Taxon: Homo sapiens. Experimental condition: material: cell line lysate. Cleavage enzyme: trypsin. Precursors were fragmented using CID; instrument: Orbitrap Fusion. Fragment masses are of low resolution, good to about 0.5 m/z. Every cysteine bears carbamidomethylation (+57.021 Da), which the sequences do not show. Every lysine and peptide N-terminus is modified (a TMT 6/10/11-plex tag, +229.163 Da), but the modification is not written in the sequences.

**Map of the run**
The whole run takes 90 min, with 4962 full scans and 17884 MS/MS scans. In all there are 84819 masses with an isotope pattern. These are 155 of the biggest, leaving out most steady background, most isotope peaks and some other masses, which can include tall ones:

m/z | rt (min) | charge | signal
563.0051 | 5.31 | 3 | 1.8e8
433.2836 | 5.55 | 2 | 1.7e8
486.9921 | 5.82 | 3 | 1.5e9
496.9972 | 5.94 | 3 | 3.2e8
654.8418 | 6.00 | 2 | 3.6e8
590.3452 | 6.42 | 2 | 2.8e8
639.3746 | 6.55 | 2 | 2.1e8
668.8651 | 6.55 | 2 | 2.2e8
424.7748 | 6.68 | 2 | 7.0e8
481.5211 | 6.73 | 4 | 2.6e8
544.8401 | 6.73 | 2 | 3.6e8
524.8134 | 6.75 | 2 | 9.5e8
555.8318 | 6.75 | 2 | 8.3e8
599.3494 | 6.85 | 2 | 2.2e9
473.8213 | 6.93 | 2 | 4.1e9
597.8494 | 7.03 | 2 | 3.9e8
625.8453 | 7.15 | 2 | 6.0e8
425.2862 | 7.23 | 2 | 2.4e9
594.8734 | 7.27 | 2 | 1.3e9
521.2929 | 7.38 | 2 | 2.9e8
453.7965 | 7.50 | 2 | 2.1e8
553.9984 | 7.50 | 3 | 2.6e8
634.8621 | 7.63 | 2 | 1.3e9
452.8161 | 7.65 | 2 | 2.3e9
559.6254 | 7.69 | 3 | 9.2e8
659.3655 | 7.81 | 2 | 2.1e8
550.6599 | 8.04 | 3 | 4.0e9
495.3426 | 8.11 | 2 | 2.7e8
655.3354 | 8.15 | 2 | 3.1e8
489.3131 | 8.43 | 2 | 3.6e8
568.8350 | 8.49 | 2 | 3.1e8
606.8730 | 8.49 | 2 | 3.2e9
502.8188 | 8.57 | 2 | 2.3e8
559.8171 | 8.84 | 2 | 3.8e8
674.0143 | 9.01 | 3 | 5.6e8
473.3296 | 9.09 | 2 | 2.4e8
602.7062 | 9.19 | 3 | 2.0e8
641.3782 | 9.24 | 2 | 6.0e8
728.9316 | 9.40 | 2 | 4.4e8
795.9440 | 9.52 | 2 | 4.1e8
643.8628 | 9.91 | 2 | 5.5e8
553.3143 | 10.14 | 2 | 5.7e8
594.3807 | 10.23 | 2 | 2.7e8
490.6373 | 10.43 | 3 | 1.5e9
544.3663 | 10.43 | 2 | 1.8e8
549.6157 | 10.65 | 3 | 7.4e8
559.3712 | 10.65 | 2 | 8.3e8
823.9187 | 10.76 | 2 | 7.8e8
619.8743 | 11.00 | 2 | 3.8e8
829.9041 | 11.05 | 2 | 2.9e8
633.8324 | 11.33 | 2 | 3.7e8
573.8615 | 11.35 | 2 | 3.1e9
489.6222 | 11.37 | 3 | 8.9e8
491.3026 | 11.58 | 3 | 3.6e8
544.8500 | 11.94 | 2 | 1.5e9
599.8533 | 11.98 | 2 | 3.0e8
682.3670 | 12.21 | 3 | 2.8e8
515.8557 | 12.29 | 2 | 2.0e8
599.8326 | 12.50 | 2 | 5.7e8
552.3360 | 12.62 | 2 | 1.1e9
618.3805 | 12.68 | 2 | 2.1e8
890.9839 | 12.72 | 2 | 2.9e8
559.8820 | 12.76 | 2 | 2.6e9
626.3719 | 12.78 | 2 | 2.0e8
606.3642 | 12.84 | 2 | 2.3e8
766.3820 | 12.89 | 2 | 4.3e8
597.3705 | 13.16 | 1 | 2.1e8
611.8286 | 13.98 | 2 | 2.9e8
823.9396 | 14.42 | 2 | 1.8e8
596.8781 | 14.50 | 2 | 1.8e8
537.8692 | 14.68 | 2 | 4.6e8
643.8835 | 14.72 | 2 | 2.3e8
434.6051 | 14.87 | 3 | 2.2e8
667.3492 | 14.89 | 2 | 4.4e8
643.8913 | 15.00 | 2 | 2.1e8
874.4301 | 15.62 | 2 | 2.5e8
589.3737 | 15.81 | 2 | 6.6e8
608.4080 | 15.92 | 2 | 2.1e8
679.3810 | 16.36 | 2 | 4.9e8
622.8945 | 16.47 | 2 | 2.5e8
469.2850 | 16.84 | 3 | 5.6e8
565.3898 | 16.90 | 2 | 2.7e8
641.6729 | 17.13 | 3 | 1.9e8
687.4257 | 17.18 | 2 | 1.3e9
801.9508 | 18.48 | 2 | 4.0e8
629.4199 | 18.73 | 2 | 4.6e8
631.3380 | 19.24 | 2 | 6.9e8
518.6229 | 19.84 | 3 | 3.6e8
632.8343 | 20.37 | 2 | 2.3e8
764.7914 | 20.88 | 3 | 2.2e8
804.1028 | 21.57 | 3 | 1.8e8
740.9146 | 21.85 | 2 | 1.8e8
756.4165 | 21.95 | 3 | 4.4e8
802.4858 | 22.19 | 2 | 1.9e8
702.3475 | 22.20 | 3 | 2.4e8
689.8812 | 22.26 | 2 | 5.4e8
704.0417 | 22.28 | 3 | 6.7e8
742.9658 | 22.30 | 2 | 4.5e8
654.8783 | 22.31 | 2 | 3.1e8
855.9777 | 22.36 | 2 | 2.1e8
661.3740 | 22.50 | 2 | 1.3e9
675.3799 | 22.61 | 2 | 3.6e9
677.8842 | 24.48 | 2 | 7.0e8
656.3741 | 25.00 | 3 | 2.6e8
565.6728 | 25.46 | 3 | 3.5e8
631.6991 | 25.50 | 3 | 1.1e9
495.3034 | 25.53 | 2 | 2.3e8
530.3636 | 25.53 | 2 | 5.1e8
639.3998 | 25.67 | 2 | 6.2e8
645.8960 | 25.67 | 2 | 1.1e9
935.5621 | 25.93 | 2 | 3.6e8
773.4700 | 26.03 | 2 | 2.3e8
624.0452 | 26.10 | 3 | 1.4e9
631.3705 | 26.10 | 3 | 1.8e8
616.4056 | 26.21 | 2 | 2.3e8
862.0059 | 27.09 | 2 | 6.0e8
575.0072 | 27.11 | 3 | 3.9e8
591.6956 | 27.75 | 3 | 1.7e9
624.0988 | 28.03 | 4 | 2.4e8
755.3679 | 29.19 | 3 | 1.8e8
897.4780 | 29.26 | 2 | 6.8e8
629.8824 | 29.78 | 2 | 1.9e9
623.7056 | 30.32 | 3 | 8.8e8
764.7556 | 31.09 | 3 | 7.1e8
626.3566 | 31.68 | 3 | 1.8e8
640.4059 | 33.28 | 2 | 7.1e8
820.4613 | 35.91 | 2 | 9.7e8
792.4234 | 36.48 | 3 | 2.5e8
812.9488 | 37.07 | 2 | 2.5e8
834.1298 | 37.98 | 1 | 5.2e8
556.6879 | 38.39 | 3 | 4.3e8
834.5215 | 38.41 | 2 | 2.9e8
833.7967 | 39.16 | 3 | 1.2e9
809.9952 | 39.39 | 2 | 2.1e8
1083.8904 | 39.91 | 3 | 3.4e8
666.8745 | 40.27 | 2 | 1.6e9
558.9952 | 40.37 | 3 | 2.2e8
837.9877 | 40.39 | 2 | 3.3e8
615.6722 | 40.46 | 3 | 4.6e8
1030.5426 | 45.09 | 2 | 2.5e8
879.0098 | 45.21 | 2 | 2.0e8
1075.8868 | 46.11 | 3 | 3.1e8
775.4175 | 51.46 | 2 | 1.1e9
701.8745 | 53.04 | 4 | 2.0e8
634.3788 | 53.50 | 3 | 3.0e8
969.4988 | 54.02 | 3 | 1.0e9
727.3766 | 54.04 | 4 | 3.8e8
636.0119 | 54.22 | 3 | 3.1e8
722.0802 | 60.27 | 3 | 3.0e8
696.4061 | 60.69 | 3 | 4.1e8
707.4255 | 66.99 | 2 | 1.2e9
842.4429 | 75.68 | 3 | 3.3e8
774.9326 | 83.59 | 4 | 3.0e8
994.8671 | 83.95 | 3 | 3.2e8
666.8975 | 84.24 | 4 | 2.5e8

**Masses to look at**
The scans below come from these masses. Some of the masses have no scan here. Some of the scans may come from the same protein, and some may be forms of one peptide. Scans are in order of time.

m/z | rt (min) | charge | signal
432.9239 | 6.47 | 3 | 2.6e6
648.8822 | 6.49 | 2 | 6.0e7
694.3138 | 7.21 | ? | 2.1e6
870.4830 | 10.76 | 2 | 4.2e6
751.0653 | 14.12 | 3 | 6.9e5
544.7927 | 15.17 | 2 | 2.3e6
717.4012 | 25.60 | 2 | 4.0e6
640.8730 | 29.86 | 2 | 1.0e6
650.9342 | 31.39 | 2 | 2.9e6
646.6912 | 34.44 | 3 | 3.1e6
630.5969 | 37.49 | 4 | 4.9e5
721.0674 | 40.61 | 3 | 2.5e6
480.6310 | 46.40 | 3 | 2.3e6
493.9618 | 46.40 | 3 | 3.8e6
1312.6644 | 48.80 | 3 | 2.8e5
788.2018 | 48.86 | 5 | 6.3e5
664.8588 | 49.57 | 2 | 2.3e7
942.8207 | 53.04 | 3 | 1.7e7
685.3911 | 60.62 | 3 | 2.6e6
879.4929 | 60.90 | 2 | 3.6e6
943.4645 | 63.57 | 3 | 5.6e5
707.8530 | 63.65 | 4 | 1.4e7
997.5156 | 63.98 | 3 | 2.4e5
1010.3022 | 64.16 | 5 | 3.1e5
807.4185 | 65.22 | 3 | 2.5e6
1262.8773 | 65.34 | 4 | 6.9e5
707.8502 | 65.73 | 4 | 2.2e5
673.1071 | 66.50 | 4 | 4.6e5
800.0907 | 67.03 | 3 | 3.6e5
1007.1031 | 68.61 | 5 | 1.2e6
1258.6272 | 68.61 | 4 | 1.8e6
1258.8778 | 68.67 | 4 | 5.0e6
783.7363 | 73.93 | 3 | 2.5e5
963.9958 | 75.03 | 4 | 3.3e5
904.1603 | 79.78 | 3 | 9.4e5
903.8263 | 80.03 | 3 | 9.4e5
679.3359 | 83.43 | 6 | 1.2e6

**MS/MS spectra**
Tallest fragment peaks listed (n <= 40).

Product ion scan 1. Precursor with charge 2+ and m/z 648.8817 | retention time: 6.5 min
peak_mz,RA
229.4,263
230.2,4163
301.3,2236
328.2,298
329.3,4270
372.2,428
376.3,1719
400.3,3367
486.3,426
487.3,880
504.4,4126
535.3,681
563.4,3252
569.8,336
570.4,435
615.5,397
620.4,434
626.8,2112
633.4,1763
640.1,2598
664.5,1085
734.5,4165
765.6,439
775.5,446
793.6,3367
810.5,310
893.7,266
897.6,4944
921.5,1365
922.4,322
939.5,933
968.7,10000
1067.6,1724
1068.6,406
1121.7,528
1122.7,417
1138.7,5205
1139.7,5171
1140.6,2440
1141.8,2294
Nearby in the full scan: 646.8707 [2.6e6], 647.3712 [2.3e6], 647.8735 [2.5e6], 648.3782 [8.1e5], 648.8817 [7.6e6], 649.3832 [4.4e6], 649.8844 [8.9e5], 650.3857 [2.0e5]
Match: VAYTEQK (firm, 99%)
Peak labels: 376.3: y1, 504.4: y2, 633.4: y3, 734.5: y4, 897.6: y5, 968.7: y6, 329.3: b1, 400.3: b2, 563.4: b3, 664.5: b4, 793.6: b5, 921.5: b6, 486.3: y2-H2O, 487.3: y2-NH3, 615.5: y3-H2O, 775.5: b5-H2O, 301.3: a1, 372.2: a2, 535.3: a3, 765.6: a5, 640.1: parent-H2O++, 922.4: b6 M+1

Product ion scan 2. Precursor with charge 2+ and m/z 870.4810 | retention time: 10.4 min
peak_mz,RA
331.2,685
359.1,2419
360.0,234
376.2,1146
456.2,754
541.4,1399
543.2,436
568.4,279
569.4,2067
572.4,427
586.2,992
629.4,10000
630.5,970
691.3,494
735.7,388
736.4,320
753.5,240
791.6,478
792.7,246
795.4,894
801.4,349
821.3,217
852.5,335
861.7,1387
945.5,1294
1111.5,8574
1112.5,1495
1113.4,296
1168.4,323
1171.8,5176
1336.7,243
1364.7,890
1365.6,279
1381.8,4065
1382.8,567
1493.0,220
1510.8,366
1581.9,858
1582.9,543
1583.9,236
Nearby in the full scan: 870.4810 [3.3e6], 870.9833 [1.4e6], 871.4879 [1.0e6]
Match: EPIPESNDGPVK (firm, 99%)
Peak labels: 376.2: y1, 572.4: y3, 629.4: y4, 945.5: y7, 1171.8: y9, 586.2: y9++, 1381.8: y11, 691.3: y11++, 359.1: b1, 456.2: b2, 569.4: b3, 795.4: b5, 1111.5: b8, 1168.4: b9, 331.2: a1, 541.4: a3, 1336.7: a11, 1364.7: b11 or y11-NH3, 861.7: parent-H2O++, 360.0: b1 M+1, 630.5: y4 M+1, 1112.5: b8 M+1, 1382.8: y11 M+1

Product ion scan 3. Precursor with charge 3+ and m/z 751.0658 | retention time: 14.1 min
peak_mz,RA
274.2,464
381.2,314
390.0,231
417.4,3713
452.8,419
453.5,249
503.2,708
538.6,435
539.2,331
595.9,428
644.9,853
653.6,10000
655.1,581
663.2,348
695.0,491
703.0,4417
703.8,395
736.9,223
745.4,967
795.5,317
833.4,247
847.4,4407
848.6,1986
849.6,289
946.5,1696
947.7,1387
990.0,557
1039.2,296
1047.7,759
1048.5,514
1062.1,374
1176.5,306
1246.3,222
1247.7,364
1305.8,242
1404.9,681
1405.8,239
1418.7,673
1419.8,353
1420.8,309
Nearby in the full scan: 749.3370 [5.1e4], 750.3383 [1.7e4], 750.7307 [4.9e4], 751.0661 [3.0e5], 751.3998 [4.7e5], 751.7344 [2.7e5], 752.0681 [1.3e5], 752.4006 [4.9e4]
Match: KMDATANDVPSPYEVR (firm, 99%)
Peak labels: 274.2: y2, 663.2: y5, 847.4: y7, 946.5: y8, 1418.7: y13, 417.4: b3++, 452.8: b4++, 595.9: b7++, 1305.8: b8, 653.6: b8++, 1404.9: b9, 703.0: b9++, 1039.2: b15++, 745.4: parent-H2O+++, 848.6: y7 M+1, 1405.8: b9 M+1, 1419.8: y13 M+1

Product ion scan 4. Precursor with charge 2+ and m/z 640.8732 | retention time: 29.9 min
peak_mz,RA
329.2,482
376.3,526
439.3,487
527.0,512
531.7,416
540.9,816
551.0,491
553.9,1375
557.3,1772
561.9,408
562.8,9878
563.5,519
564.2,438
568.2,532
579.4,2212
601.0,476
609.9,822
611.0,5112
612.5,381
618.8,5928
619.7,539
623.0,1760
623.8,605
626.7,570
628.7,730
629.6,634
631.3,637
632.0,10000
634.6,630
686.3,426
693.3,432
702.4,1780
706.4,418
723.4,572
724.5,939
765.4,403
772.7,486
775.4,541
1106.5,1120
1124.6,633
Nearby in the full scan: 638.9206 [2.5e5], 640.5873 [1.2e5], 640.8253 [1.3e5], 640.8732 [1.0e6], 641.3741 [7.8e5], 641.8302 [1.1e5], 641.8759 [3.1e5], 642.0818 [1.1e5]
Match: no peptide assigned

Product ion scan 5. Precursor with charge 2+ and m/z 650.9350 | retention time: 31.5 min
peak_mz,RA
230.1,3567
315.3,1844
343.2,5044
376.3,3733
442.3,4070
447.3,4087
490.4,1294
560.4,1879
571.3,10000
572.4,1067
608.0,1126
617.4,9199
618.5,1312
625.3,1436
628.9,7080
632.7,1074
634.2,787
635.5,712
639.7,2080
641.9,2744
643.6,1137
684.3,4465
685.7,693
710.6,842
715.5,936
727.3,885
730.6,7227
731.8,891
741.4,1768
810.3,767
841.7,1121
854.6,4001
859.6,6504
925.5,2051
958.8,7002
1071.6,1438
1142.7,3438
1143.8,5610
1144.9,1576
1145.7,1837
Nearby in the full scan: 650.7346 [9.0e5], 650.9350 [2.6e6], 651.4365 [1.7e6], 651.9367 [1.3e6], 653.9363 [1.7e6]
Match: LVEIGLAK (firm, 99%)
Peak labels: 376.3: y1, 447.3: y2, 560.4: y3, 617.4: y4, 730.6: y5, 859.6: y6, 958.8: y7, 343.2: b1, 442.3: b2, 571.3: b3, 684.3: b4, 741.4: b5, 854.6: b6, 925.5: b7, 315.3: a1, 641.9: parent-H2O++, 572.4: b3 M+1, 618.5: y4 M+1

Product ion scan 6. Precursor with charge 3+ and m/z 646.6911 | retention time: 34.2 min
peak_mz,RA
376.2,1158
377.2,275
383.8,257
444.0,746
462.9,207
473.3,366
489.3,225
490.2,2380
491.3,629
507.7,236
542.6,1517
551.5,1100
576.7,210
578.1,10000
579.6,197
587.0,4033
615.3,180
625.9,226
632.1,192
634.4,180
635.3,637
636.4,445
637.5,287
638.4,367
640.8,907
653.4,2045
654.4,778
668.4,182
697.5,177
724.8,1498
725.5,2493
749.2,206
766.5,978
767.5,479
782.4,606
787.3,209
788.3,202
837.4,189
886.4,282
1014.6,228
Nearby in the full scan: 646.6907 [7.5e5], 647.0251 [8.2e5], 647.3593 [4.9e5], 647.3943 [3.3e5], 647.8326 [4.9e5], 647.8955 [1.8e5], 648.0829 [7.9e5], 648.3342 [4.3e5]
Match: ADLEEVQSALYNK (firm, 99%)
Peak labels: 376.2: y1, 490.2: y2, 653.4: y3, 766.5: y4, 383.8: y4++, 462.9: y6++, 787.3: b5, 886.4: b6, 1014.6: b7, 507.7: b7++, 551.5: b8++, 587.0: b9++, 724.8: b11++, 473.3: y2-NH3, 635.3: y3-H2O, 578.1: b9-H2O++, 377.2: y1 M+1, 491.3: y2 M+1, 654.4: y3 M+1, 767.5: y4 M+1

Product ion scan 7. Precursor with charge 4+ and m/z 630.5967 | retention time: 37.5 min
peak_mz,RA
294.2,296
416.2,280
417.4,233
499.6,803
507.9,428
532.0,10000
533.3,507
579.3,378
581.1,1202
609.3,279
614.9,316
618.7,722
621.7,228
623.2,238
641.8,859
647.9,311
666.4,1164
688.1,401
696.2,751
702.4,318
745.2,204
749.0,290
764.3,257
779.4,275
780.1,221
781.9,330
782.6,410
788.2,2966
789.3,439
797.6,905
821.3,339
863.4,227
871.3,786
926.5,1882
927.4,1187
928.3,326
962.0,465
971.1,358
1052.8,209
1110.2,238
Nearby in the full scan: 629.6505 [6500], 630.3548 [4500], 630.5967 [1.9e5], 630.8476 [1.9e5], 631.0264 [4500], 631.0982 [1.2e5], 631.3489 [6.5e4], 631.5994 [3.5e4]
Match: KYEGGRELSDFISYLQR (firm, 99%)
Peak labels: 416.2: y3, 579.3: y4, 666.4: y5, 779.4: y6, 926.5: y7, 294.2: b1++, 797.6: b10++, 532.0: b10+++, 581.1: b11+++, 971.1: b13++, 1052.8: b14++, 641.8: b13-H2O+++

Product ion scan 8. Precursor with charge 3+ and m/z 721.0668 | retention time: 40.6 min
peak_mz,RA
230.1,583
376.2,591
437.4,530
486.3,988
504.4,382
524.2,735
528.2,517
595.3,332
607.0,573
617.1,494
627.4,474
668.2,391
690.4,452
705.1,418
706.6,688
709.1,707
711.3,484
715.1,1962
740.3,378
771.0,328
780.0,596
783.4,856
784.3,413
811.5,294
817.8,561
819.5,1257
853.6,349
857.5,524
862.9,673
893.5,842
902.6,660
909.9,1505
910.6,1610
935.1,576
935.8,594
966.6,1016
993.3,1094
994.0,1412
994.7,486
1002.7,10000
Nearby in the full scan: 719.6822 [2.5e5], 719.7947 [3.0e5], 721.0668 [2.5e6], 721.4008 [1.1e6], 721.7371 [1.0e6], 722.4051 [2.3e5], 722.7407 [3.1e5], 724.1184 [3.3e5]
Match: LGGAVLSFSEATSSVQK plus a sodium ion in place of a proton (+21.982 Da), site not determined (good, 90%)
Peak labels: 376.2: y1, 504.4: y2, 690.4: y4, 711.3: y11++, 909.9: y16++, 528.2: b4, 627.4: b5, 607.0: b10++, 780.0: b14++, 893.5: b16++, 486.3: y2-H2O, 771.0: b14-H2O++, 715.1: parent-H2O+++

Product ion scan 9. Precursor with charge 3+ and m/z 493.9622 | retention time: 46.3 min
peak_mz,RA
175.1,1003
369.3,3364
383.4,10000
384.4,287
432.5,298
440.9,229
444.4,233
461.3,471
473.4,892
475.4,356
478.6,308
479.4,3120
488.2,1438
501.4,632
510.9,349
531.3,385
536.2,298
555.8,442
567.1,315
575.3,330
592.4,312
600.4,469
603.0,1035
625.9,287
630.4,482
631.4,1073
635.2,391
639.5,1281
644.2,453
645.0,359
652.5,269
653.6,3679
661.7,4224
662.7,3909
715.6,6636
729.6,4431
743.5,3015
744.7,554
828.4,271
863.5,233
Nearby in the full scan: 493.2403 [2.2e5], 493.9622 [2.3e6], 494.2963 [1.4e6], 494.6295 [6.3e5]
Match: unknown

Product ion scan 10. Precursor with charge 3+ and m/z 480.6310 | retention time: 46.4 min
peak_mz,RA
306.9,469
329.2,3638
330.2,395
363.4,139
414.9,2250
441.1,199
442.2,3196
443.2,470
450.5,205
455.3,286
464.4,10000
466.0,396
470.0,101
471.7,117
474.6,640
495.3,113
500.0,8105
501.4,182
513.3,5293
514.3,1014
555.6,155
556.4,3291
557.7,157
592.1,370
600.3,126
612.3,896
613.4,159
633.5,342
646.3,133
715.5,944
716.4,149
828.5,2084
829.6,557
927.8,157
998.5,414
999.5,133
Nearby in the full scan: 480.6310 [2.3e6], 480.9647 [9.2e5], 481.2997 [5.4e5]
Match: TLGVDLVALAT[Dehydrated]R (good, 90%)
Peak labels: 329.2: y3, 442.2: y4, 513.3: y5, 612.3: y6, 306.9: y6++, 715.5: b5, 828.5: b6, 414.9: b6++, 464.4: b7++, 998.5: b8, 500.0: b8++, 556.4: b9++, 592.1: b10++, 633.5: b11++, 455.3: b7-H2O++, 474.6: parent-H2O+++, 443.2: y4 M+1, 514.3: y5 M+1, 613.4: y6 M+1, 716.4: b5 M+1, 829.6: b6 M+1, 999.5: b8 M+1

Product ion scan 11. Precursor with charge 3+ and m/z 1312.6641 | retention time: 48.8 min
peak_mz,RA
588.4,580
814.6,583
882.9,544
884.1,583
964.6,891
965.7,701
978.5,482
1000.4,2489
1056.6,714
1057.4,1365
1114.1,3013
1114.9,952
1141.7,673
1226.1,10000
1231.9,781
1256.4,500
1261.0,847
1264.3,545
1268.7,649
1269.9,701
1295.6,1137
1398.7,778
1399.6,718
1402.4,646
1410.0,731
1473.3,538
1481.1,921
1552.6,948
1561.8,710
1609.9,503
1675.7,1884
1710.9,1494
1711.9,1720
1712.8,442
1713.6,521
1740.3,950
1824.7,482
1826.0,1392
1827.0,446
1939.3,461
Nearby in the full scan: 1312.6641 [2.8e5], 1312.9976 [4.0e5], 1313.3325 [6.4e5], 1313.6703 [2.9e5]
Match: VTQHLGIVGECNVQYALNPESEQYYIIEVNAR (good, 90%)
Peak labels: 588.4: y5, 814.6: y7, 1268.7: y10, 1710.9: y14, 1824.7: y15, 978.5: b7, 882.9: b14++, 964.6: b15++, 1000.4: b16++, 1056.6: b17++, 1114.1: b18++, 1398.7: b23++, 1561.8: b25++, 1141.7: y19-H2O++, 1261.0: b21-H2O++, 1552.6: b25-H2O++, 1711.9: y14 M+1

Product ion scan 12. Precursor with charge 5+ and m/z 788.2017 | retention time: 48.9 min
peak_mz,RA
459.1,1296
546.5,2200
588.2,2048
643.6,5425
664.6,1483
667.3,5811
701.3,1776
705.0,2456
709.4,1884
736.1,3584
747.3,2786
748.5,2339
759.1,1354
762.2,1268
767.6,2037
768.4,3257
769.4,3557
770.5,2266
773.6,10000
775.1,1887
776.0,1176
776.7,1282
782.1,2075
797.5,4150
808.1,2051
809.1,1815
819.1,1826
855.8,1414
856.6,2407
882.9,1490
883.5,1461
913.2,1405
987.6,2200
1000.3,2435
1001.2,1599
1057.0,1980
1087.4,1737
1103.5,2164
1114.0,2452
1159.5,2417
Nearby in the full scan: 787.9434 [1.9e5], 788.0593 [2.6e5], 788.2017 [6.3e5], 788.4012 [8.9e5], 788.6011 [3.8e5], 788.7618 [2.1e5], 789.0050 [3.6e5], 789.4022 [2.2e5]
Match: VTQHLGIVGECNVQYALNPESEQYYIIEVNAR via the M+1 peak (fair, 75%); alternatively VTQHLGIVGECNVQYALN[Deamidated]PESEQYYIIEVNAR (speculative, 5%)
Peak labels, taking the likeliest candidate: 459.1: y4, 588.2: y5, 701.3: y6, 913.2: y15++, 769.4: b12++, 819.1: b13++, 1000.3: b16++, 1057.0: b17++, 1114.0: b18++, 797.5: y7-NH3

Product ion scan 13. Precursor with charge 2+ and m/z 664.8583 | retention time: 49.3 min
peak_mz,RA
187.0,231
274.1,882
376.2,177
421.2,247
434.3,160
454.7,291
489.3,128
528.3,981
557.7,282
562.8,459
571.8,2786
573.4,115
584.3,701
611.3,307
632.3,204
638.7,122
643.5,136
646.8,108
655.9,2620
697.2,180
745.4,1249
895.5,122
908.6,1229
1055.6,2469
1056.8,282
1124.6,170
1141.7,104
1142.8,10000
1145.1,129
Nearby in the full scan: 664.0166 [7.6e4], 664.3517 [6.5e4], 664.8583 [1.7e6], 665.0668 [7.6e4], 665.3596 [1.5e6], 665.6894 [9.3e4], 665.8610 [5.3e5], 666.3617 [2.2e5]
Match: GFPTIYFSPA (firm, 99%)
Peak labels: 187.0: y2, 274.1: y3, 421.2: y4, 584.3: y5, 434.3: b2, 632.3: b4, 745.4: b5, 908.6: b6, 1055.6: b7, 1142.8: b8, 1124.6: b8-H2O, 655.9: parent-H2O++, 1056.8: b7 M+1

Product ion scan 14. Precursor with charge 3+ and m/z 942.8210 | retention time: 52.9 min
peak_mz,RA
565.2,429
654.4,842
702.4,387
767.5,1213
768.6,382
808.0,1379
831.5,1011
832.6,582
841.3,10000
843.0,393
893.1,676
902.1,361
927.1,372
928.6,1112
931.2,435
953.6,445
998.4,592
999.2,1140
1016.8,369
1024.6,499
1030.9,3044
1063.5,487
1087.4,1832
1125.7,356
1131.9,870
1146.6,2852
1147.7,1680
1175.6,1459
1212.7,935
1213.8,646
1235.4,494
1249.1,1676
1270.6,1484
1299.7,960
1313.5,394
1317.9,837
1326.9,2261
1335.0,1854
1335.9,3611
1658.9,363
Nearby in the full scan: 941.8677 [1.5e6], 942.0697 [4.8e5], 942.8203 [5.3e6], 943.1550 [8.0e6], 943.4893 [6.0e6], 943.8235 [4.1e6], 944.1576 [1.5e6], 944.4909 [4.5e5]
Match: TFSHELSDFGLESTAGEIPVVAIR plus a sodium ion in place of a proton (+21.982 Da), site not determined (good, 90%)
Peak labels: 654.4: y6, 767.5: y7, 953.6: y9, 1024.6: y10, 1125.7: y11, 1212.7: y12, 841.3: y16++, 998.4: y19++, 1131.9: y21++, 1249.1: y23++, 702.4: b4, 831.5: b5, 1146.6: b8, 808.0: b12++, 902.1: b14++, 1030.9: b17++, 1087.4: b18++, 1326.9: b23++, 893.1: b14-H2O++, 928.6: b15-H2O++, 1317.9: b23-H2O++, 768.6: y7 M+1, 832.6: b5 M+1, 1147.7: b8 M+1, 1213.8: y12 M+1

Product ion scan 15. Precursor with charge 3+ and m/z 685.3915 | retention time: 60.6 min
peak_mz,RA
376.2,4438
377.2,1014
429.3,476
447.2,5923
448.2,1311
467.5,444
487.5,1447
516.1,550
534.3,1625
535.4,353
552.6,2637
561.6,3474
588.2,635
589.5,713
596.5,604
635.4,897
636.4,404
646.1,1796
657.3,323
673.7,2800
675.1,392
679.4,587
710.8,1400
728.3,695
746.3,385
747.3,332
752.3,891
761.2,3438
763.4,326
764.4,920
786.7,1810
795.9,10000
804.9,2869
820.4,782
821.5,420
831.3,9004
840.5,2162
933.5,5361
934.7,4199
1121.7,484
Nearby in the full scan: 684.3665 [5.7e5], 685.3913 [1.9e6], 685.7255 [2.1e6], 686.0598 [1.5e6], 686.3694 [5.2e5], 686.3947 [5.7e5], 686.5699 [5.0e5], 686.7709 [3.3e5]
Match: FADSLGIPFLETSAK (firm, 98%)
Peak labels: 376.2: y1, 447.2: y2, 534.3: y3, 635.4: y4, 764.4: y5, 1121.7: y8, 561.6: y8++, 763.4: b5, 820.4: b6, 933.5: b7, 467.5: b7++, 589.5: b9++, 710.8: b11++, 761.2: b12++, 804.9: b13++, 429.3: y2-H2O, 646.1: b10++ or y10++, 679.4: parent-H2O+++, 636.4: y4 M+1, 821.5: b6 M+1

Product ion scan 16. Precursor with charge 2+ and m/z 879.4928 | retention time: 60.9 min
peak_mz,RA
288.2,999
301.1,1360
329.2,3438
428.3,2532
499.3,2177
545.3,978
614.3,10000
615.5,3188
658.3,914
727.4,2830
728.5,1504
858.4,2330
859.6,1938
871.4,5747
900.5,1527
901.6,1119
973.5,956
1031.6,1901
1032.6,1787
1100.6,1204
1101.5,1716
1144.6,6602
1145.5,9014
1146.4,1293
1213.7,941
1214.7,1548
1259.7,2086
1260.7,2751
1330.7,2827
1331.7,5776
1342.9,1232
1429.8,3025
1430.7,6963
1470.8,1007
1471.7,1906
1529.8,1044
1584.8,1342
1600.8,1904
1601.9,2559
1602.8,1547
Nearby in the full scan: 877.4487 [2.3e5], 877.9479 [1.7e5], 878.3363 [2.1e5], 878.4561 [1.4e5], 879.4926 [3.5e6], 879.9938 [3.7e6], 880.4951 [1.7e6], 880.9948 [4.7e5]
Match: VVADLMNQIQELR (firm, 99%)
Peak labels: 288.2: y2, 545.3: y4, 658.3: y5, 900.5: y7, 1031.6: y8, 1144.6: y9, 1259.7: y10, 1330.7: y11, 1429.8: y12, 329.2: b1, 428.3: b2, 499.3: b3, 614.3: b4, 727.4: b5, 858.4: b6, 1100.6: b8, 1213.7: b9, 1470.8: b11, 301.1: a1, 871.4: parent-NH3++, 615.5: b4 M+1, 728.5: b5 M+1, 901.6: y7 M+1

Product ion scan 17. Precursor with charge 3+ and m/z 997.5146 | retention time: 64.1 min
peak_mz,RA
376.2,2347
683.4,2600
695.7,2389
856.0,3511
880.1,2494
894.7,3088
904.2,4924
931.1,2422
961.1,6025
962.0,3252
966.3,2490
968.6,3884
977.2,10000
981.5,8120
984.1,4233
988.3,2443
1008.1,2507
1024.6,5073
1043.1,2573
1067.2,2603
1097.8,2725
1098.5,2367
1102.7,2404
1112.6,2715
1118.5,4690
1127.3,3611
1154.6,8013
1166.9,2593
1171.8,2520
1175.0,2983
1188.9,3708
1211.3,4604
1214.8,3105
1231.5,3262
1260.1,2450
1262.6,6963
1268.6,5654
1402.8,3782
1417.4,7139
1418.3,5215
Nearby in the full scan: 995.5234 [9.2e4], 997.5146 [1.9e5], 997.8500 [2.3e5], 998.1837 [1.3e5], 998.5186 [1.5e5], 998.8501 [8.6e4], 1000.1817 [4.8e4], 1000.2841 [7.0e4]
Match: LINLPEDYSSLINQASNFSCPK plus a sodium ion in place of a proton (+21.982 Da), site not determined (speculative, 35%); alternatively PPGDSGNQDDGPQQRPPKPGGHHR via the M+1 peak (speculative, 5%)
Peak labels, taking the likeliest candidate: 376.2: y1, 981.5: y6, 1154.6: y18++, 1211.3: y19++, 1268.6: y20++, 683.4: b4, 1127.3: b18-H2O++

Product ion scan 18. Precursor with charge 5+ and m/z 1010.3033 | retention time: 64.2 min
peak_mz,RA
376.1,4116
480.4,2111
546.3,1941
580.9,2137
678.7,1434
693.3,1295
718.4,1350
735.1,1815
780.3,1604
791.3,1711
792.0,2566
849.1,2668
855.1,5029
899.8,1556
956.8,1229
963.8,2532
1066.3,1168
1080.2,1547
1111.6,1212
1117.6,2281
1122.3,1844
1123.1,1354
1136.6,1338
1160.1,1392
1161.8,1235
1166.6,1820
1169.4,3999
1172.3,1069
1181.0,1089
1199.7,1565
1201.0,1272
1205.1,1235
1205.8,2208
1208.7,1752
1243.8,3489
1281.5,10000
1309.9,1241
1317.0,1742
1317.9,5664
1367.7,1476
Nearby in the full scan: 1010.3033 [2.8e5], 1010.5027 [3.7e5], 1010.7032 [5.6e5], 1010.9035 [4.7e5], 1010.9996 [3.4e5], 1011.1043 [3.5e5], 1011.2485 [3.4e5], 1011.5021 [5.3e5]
Match: TASIKPEVALLDTQDM[Oxidation]ENMSDDDGWEFVNLGDQQSFGIK (tentative, 45%); alternatively TASIKPEVALLDTQDMENM[Oxidation]SDDDGWEFVNLGDQQSFGIK (tentative, 40%)
Peak labels, taking the likeliest candidate: 376.1: y1, 546.3: y3, 693.3: y4, 780.3: y5, 1208.7: y9, 718.4: y11++, 1243.8: y20++, 480.4: b5++, 678.7: b9++, 735.1: b10++, 791.3: b11++, 849.1: b12++, 899.8: b13++, 963.8: b14++, 1281.5: b19++

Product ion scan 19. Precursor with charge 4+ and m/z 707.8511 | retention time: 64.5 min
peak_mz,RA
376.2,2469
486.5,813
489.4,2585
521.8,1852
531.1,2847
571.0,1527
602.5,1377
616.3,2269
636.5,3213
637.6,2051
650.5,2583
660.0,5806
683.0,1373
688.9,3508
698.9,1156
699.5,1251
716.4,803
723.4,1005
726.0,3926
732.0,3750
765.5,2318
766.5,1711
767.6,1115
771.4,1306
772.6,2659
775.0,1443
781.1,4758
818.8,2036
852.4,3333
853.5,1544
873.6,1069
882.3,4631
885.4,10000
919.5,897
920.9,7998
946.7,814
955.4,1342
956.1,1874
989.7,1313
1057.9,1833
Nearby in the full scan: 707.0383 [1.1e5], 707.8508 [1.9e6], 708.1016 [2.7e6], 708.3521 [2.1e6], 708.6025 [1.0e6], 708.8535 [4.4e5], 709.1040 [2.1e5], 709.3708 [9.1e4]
Match: DASIVGFFDDSFSEAHSEFLK with a sodium ion in place of a proton (+21.982 Da); the site is not settled (good, 90%)
Peak labels: 376.2: y1, 489.4: y2, 636.5: y3, 765.5: y4, 852.4: y5, 989.7: y6, 531.1: y7++, 723.4: y10++, 882.3: y13++, 955.4: y14++, 1057.9: y16++, 616.3: b4, 772.6: b6, 919.5: b7, 885.4: b14++, 920.9: b15++, 853.5: y5 M+1

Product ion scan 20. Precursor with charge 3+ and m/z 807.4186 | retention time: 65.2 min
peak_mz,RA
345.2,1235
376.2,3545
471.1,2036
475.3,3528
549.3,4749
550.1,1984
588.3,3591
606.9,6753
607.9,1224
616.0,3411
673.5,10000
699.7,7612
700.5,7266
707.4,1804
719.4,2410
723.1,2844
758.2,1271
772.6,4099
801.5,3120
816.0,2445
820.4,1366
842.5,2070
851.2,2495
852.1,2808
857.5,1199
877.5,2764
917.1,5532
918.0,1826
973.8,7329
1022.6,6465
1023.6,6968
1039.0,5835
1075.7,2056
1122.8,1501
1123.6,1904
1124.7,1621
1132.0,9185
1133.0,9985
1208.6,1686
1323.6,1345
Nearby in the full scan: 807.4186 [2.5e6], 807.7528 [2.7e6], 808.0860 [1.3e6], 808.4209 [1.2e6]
Match: no reliable match

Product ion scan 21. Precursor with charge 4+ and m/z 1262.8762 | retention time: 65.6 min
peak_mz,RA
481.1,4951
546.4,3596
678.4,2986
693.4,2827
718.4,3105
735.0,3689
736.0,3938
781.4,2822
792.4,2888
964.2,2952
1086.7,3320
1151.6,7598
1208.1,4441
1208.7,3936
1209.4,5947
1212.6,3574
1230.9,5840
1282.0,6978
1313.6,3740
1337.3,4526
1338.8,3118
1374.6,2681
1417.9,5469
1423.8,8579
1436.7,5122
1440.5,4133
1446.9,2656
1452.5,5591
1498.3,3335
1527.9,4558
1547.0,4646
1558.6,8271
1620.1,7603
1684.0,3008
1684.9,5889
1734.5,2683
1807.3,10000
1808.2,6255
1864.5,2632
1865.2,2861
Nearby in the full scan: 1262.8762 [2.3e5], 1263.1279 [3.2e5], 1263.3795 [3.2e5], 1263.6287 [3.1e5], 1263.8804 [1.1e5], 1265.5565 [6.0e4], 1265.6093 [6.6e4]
Match: TASIKPEVALLDTQDMENM[Oxidation]SDDDGWEFVNLGDQQSFGIK via the M+1 peak (tentative, 55%); alternatively TASIKPEVALLDTQDMEN[Deamidated]M[Oxidation]SDDDGWEFVNLGDQQSFGIK (speculative, 25%)
Peak labels, taking the likeliest candidate: 546.4: y3, 693.4: y4, 1151.6: y8, 1208.7: y9, 718.4: y11++, 1374.6: y22++, 678.4: b9++, 735.0: b10++, 1086.7: b16++, 1208.1: b18++, 1282.0: b19++, 1440.5: b22++, 1684.0: b26++, 1807.3: b28++

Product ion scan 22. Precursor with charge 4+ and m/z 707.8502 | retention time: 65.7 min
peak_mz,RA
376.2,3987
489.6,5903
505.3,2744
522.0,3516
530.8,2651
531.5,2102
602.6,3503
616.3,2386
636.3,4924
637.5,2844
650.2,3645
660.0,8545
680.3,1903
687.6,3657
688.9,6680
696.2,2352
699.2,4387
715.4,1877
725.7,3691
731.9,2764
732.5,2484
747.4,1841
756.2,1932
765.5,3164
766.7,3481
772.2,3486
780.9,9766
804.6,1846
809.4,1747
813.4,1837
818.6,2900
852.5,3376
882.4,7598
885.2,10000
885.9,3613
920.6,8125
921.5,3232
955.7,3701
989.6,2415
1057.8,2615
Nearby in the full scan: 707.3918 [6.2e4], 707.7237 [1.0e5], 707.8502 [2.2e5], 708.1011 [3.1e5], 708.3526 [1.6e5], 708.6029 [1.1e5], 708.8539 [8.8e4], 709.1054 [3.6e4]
Same precursor as scan 19. Shared peaks include scan 19's y3, y4, y5, y6, y7++, y13++, y14++ and y16++.
Match: DASIVGFFDDSFSEAHSEFLK plus a sodium ion in place of a proton (+21.982 Da), site not determined (good, 90%)
Peak labels: 376.2: y1, 636.3: y3, 765.5: y4, 852.5: y5, 989.6: y6, 530.8: y7++, 766.7: y11++, 882.4: y13++, 955.7: y14++, 1057.8: y16++, 616.3: b4, 715.4: b5, 772.2: b6, 809.4: b13++, 885.2: b14++, 920.6: b15++, 747.4: y4-H2O

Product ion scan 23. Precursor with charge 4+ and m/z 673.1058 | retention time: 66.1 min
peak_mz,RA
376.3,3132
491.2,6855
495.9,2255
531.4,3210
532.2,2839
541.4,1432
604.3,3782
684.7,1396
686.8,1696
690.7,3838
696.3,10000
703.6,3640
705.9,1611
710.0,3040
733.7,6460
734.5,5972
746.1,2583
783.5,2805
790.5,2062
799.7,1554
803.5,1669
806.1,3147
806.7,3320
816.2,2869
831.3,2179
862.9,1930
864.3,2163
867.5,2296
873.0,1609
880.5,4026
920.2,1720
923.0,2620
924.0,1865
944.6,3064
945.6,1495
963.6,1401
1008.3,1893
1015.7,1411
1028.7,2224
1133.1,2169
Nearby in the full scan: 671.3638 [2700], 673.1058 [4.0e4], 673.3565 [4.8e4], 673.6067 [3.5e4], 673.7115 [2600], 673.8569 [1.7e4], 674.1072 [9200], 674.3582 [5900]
Match: YNALVMSAFNNDAGFVAALDK (good, 90%)
Peak labels: 376.3: y1, 491.2: y2, 604.3: y3, 806.1: y13++, 790.5: b5, 923.0: b15++, 963.6: b16-H2O++, 1008.3: b7 or b17++

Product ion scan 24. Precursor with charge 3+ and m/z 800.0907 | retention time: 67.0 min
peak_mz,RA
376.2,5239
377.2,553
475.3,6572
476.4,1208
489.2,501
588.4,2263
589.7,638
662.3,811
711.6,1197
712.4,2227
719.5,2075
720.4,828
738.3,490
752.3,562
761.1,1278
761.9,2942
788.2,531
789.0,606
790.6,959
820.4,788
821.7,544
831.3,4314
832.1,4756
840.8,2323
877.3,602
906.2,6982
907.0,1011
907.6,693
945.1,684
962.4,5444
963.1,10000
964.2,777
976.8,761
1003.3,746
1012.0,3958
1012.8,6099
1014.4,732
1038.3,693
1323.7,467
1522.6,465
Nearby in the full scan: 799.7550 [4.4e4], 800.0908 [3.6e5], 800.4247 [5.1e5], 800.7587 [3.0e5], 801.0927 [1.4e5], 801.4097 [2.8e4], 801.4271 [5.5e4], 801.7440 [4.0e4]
Match: DGGTFISDADDVVSAMIVK (firm, 99%)
Peak labels: 376.2: y1, 475.3: y2, 588.4: y3, 719.5: y4, 790.6: y5, 976.8: y7, 820.4: b6, 907.6: b7, 1323.7: b11, 662.3: b11++, 711.6: b12++, 761.9: b13++, 840.8: b15++, 906.2: b16++, 962.4: b17++, 1012.0: b18++, 752.3: b13-H2O++, 831.3: b15-H2O++, 377.2: y1 M+1, 476.4: y2 M+1, 720.4: y4 M+1

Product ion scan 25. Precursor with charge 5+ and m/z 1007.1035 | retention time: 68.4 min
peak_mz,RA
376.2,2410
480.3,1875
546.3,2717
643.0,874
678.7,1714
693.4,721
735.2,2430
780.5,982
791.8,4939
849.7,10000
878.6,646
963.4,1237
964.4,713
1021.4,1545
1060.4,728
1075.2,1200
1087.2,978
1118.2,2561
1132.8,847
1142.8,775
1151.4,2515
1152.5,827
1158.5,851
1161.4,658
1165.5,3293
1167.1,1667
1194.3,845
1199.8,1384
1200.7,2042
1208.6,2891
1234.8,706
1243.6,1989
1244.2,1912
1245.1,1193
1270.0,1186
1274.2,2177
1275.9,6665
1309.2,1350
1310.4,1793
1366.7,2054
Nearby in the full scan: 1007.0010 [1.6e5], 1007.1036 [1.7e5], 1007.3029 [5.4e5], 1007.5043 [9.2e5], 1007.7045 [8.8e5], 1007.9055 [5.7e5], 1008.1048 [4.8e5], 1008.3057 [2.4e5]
Match: TASIKPEVALLDTQDMENMSDDDGWEFVNLGDQQSFGIK (good, 90%)
Peak labels: 376.2: y1, 546.3: y3, 693.4: y4, 780.5: y5, 1208.6: y9, 1142.8: y18++, 1243.6: y20++, 1309.2: y21++, 480.3: b5++, 643.0: b8++, 678.7: b9++, 735.2: b10++, 791.8: b11++, 963.4: b14++, 1021.4: b15++, 1151.4: y8 or b17++

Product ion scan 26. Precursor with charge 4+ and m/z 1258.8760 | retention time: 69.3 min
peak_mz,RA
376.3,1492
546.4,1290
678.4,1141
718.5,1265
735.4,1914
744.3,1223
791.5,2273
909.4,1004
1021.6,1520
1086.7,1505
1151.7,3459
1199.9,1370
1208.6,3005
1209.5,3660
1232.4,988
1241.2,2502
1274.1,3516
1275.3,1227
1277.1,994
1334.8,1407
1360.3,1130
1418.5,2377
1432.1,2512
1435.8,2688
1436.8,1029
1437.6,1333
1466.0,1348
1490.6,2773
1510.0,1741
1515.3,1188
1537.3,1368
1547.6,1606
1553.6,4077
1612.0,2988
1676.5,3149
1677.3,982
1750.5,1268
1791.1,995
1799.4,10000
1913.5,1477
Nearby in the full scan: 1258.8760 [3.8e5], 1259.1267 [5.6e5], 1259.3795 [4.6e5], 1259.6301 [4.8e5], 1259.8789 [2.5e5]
Match: TASIKPEVALLDTQDMEN[Deamidated]MSDDDGWEFVNLGDQQSFGIK (speculative, 30%); alternatively TASIKPEVALLDTQDMENMSDDDGWEFVNLGDQQSFGIK via the M+1 peak (speculative, 25%); alternatively TASIKPEVALLDTQ[Deamidated]DMENMSDDDGWEFVNLGDQQSFGIK (speculative, 20%); alternatively TASIKPEVALLDTQDMENMSDDDGWEFVN[Deamidated]LGDQQSFGIK (speculative, 5%)
Peak labels, taking the likeliest candidate: 376.3: y1, 546.4: y3, 1151.7: y8, 1208.6: y9, 1435.8: y11, 718.5: y11++, 678.4: b9++, 735.4: b10++, 791.5: b11++, 1021.6: b15++, 1086.7: b16++, 1274.1: b19++, 1490.6: b23++, 1612.0: b25++, 1676.5: b26++, 1799.4: b28++, 1199.9: y19++ or b18-H2O++, 1436.8: y11 M+1

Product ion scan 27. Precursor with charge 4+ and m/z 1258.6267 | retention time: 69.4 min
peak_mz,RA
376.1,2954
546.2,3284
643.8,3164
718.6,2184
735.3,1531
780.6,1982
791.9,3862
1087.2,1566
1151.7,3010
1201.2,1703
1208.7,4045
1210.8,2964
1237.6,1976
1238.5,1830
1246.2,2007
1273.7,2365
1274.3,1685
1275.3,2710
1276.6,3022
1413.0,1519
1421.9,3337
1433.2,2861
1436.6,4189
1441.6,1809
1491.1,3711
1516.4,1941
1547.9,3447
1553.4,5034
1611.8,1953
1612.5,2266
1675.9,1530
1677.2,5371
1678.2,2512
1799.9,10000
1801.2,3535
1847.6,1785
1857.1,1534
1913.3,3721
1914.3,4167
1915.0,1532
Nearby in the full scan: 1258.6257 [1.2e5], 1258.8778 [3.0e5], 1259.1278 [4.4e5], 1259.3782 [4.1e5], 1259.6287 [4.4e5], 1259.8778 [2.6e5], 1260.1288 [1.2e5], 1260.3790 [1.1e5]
The same neutral mass as scan 25, in a different charge state. Recurring here: scan 25's b10++, b11++, y1, y3, y5 and y9.
Match: TASIKPEVALLDTQDMENMSDDDGWEFVNLGDQQSFGIK (good, 90%)
Peak labels: 376.1: y1, 546.2: y3, 780.6: y5, 1151.7: y8, 1208.7: y9, 718.6: y11++, 1553.4: y25++, 735.3: b10++, 791.9: b11++, 1273.7: b19++, 1675.9: b26++, 1915.0: y32-H2O++, 1847.6: b29-NH3++

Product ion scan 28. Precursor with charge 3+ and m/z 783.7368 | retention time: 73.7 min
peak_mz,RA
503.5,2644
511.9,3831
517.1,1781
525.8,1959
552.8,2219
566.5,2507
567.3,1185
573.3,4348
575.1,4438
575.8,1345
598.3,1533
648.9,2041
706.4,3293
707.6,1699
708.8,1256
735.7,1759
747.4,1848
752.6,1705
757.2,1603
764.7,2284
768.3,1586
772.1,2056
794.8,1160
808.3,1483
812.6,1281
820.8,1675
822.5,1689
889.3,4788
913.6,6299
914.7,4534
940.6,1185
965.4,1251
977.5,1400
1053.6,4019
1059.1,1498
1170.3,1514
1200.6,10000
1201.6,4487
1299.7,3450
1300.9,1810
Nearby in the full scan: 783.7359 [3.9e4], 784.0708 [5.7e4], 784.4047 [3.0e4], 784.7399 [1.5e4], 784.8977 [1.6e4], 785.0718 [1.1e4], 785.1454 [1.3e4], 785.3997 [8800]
Match: EVDILNHVFDDVESFVSR (good, 90%)
Peak labels: 1053.6: y9, 1200.6: y10, 1299.7: y11, 889.3: y15++, 573.3: b3, 913.6: b6, 525.8: b7++, 648.9: b9++, 706.4: b10++, 914.7: b6 M+1, 1201.6: y10 M+1, 1300.9: y11 M+1

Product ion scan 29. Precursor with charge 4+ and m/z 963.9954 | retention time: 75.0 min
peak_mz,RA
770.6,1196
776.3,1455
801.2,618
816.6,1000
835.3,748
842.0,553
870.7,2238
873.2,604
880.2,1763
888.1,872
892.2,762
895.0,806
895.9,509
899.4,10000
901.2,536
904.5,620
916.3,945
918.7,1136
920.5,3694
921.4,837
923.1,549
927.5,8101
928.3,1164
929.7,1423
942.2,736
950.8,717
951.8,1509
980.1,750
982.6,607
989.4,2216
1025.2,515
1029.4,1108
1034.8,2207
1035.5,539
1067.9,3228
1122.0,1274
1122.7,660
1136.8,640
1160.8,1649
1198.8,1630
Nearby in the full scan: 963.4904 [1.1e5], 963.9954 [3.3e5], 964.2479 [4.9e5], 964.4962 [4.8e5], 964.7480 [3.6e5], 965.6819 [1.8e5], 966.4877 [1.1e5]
Match: VQLAEPDLEQAAHLIQALSNHEDVIHVYDNIE (good, 90%)
Peak labels: 770.6: b5, 982.6: b7, 816.6: b13++, 929.7: b15++, 1029.4: b17++, 1034.8: b26+++, 1067.9: b27+++, 920.5: y24+++ or b15-H2O++

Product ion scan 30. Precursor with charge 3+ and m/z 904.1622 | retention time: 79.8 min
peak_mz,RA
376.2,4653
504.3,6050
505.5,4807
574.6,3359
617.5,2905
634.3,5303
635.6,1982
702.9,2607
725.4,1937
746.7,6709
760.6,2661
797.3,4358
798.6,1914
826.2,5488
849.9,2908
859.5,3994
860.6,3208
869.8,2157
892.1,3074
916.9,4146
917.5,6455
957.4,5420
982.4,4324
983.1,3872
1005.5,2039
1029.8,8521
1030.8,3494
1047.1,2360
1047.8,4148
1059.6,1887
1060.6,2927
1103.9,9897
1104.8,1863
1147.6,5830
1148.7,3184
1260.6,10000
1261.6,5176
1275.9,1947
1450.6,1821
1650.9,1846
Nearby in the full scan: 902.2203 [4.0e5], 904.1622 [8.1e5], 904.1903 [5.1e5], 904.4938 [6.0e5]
Match: DLFGEVDAALPLDILTYEEK via the M+1 peak (good, 90%)
Peak labels: 376.2: y1, 634.3: y3, 797.3: y4, 725.4: y10++, 1005.5: b7, 1147.6: b9, 1260.6: b10, 849.9: b14++, 957.4: b16++, 617.5: y3-NH3, 1029.8: b17-H2O++, 1148.7: b9 M+1, 1261.6: b10 M+1

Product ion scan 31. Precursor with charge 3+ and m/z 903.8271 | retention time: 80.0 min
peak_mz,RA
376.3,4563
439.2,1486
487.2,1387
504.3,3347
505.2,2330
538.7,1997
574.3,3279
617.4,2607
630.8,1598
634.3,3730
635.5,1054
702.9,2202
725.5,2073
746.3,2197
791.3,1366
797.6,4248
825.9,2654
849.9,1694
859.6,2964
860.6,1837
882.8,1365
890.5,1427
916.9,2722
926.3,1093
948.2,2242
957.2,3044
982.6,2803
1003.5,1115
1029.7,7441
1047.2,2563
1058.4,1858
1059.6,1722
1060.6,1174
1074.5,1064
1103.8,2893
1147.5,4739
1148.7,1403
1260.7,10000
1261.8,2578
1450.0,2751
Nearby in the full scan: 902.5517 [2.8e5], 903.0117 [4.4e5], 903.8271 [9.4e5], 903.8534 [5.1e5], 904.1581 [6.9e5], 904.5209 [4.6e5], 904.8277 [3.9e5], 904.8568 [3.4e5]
Match: DLFGEVDAALPLDILTYEEK (good, 90%)
Peak labels: 376.3: y1, 634.3: y3, 797.6: y4, 1450.0: y10, 725.5: y10++, 791.3: b5, 890.5: b6, 1147.5: b9, 574.3: b9++, 1260.7: b10, 630.8: b10++, 849.9: b14++, 957.2: b16++, 487.2: y2-H2O, 617.4: y3-NH3, 1058.4: b8-H2O, 948.2: b16-H2O++, 1029.7: b17-H2O++, 635.5: y3 M+1, 1148.7: b9 M+1, 1261.8: b10 M+1

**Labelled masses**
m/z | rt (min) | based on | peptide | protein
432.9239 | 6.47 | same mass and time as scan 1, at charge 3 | VAYTEQK | PDIA3
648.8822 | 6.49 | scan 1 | VAYTEQK | PDIA3
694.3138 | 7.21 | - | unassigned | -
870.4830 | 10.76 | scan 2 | EPIPESNDGPVK | PDIA3
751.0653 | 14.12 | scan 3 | KMDATANDVPSPYEVR | PDIA3
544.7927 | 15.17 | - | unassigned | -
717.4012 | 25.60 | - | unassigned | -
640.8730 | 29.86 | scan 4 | unassigned | -
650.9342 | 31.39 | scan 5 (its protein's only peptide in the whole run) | LVEIGLAK | EIF1 (rests on one peptide)
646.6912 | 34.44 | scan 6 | ADLEEVQSALYNK | KIF15
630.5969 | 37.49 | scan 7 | KYEGGRELSDFISYLQR | PDIA3
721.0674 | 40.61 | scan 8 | LGGAVLSFSEATSSVQK plus a sodium ion in place of a proton (+21.982 Da), site not determined | CAD
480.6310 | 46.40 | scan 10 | TLGVDLVALAT[Dehydrated]R | CAD
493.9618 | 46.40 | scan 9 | unassigned | -
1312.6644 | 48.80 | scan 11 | VTQHLGIVGECNVQYALNPESEQYYIIEVNAR | CAD
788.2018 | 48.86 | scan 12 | VTQHLGIVGECNVQYALNPESEQYYIIEVNAR via the M+1 peak (uncertain) | CAD, if the peptide is right
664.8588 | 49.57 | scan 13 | GFPTIYFSPA | PDIA3
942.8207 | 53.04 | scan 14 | TFSHELSDFGLESTAGEIPVVAIR with a sodium ion in place of a proton (+21.982 Da) (unlocalised) | PDIA3
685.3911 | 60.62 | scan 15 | FADSLGIPFLETSAK | RAB1A (or a close relative)
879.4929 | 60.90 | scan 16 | VVADLMNQIQELR | KIF15
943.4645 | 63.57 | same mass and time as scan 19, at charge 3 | DASIVGFFDDSFSEAHSEFLK, carrying a sodium ion in place of a proton (+21.982 Da) at an undetermined site | PDIA3
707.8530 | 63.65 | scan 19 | DASIVGFFDDSFSEAHSEFLK with a sodium ion in place of a proton (+21.982 Da) (unlocalised) | PDIA3
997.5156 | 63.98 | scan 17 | LINLPEDYSSLINQASNFSCPK, carrying a sodium ion in place of a proton (+21.982 Da) at an undetermined site (only a guess) | UBR2, if the peptide is right
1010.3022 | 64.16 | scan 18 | TASIKPEVALLDTQDM[Oxidation]ENMSDDDGWEFVNLGDQQSFGIK (site uncertain) | IPO5
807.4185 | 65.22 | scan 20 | unassigned | -
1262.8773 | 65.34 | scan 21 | TASIKPEVALLDTQDMENM[Oxidation]SDDDGWEFVNLGDQQSFGIK via the M+1 peak (uncertain) | IPO5, if the peptide is right
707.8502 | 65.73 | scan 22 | DASIVGFFDDSFSEAHSEFLK and a sodium ion in place of a proton (+21.982 Da), position not fixed by the fragments | PDIA3
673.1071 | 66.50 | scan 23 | YNALVMSAFNNDAGFVAALDK | CUL1
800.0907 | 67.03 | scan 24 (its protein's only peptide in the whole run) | DGGTFISDADDVVSAMIVK | IWS1 (rests on one peptide)
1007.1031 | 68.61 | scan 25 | TASIKPEVALLDTQDMENMSDDDGWEFVNLGDQQSFGIK | IPO5
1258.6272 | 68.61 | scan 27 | TASIKPEVALLDTQDMENMSDDDGWEFVNLGDQQSFGIK | IPO5
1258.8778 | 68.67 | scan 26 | TASIKPEVALLDTQDMEN[Deamidated]MSDDDGWEFVNLGDQQSFGIK (modification uncertain) | IPO5
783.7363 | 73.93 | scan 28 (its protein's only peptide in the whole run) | EVDILNHVFDDVESFVSR | EPS8L1 (rests on one peptide)
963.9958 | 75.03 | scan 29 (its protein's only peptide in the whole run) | VQLAEPDLEQAAHLIQALSNHEDVIHVYDNIE | TACO1 (rests on one peptide)
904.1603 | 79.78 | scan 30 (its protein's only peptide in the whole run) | DLFGEVDAALPLDILTYEEK via the M+1 peak | RPP14 (rests on one peptide)
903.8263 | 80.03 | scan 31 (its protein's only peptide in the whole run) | DLFGEVDAALPLDILTYEEK | RPP14 (rests on one peptide)
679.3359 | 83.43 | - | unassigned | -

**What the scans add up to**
- Scans 1, 2, 3, 7, 13, 14, 19 and 22: 7 peptides of Protein disulfide-isomerase A3 (PDIA3, P30101). These scans cover residues 153-173, 220-226, 306-329, 368-379, 433-458 and 466-482 of its 505 residues.
- Scans 6 and 16: 2 peptides of Kinesin-like protein KIF15 (KIF15, Q9NS87). These scans cover residues 983-995 and 1268-1280 of its 1388 residues.
- Scans 8, 10 and 11: 3 peptides of Multifunctional protein CAD (CAD, P27708). These scans cover residues 655-686, 1229-1240 and 1987-2003 of its 2225 residues. Scan 12 may belong here too.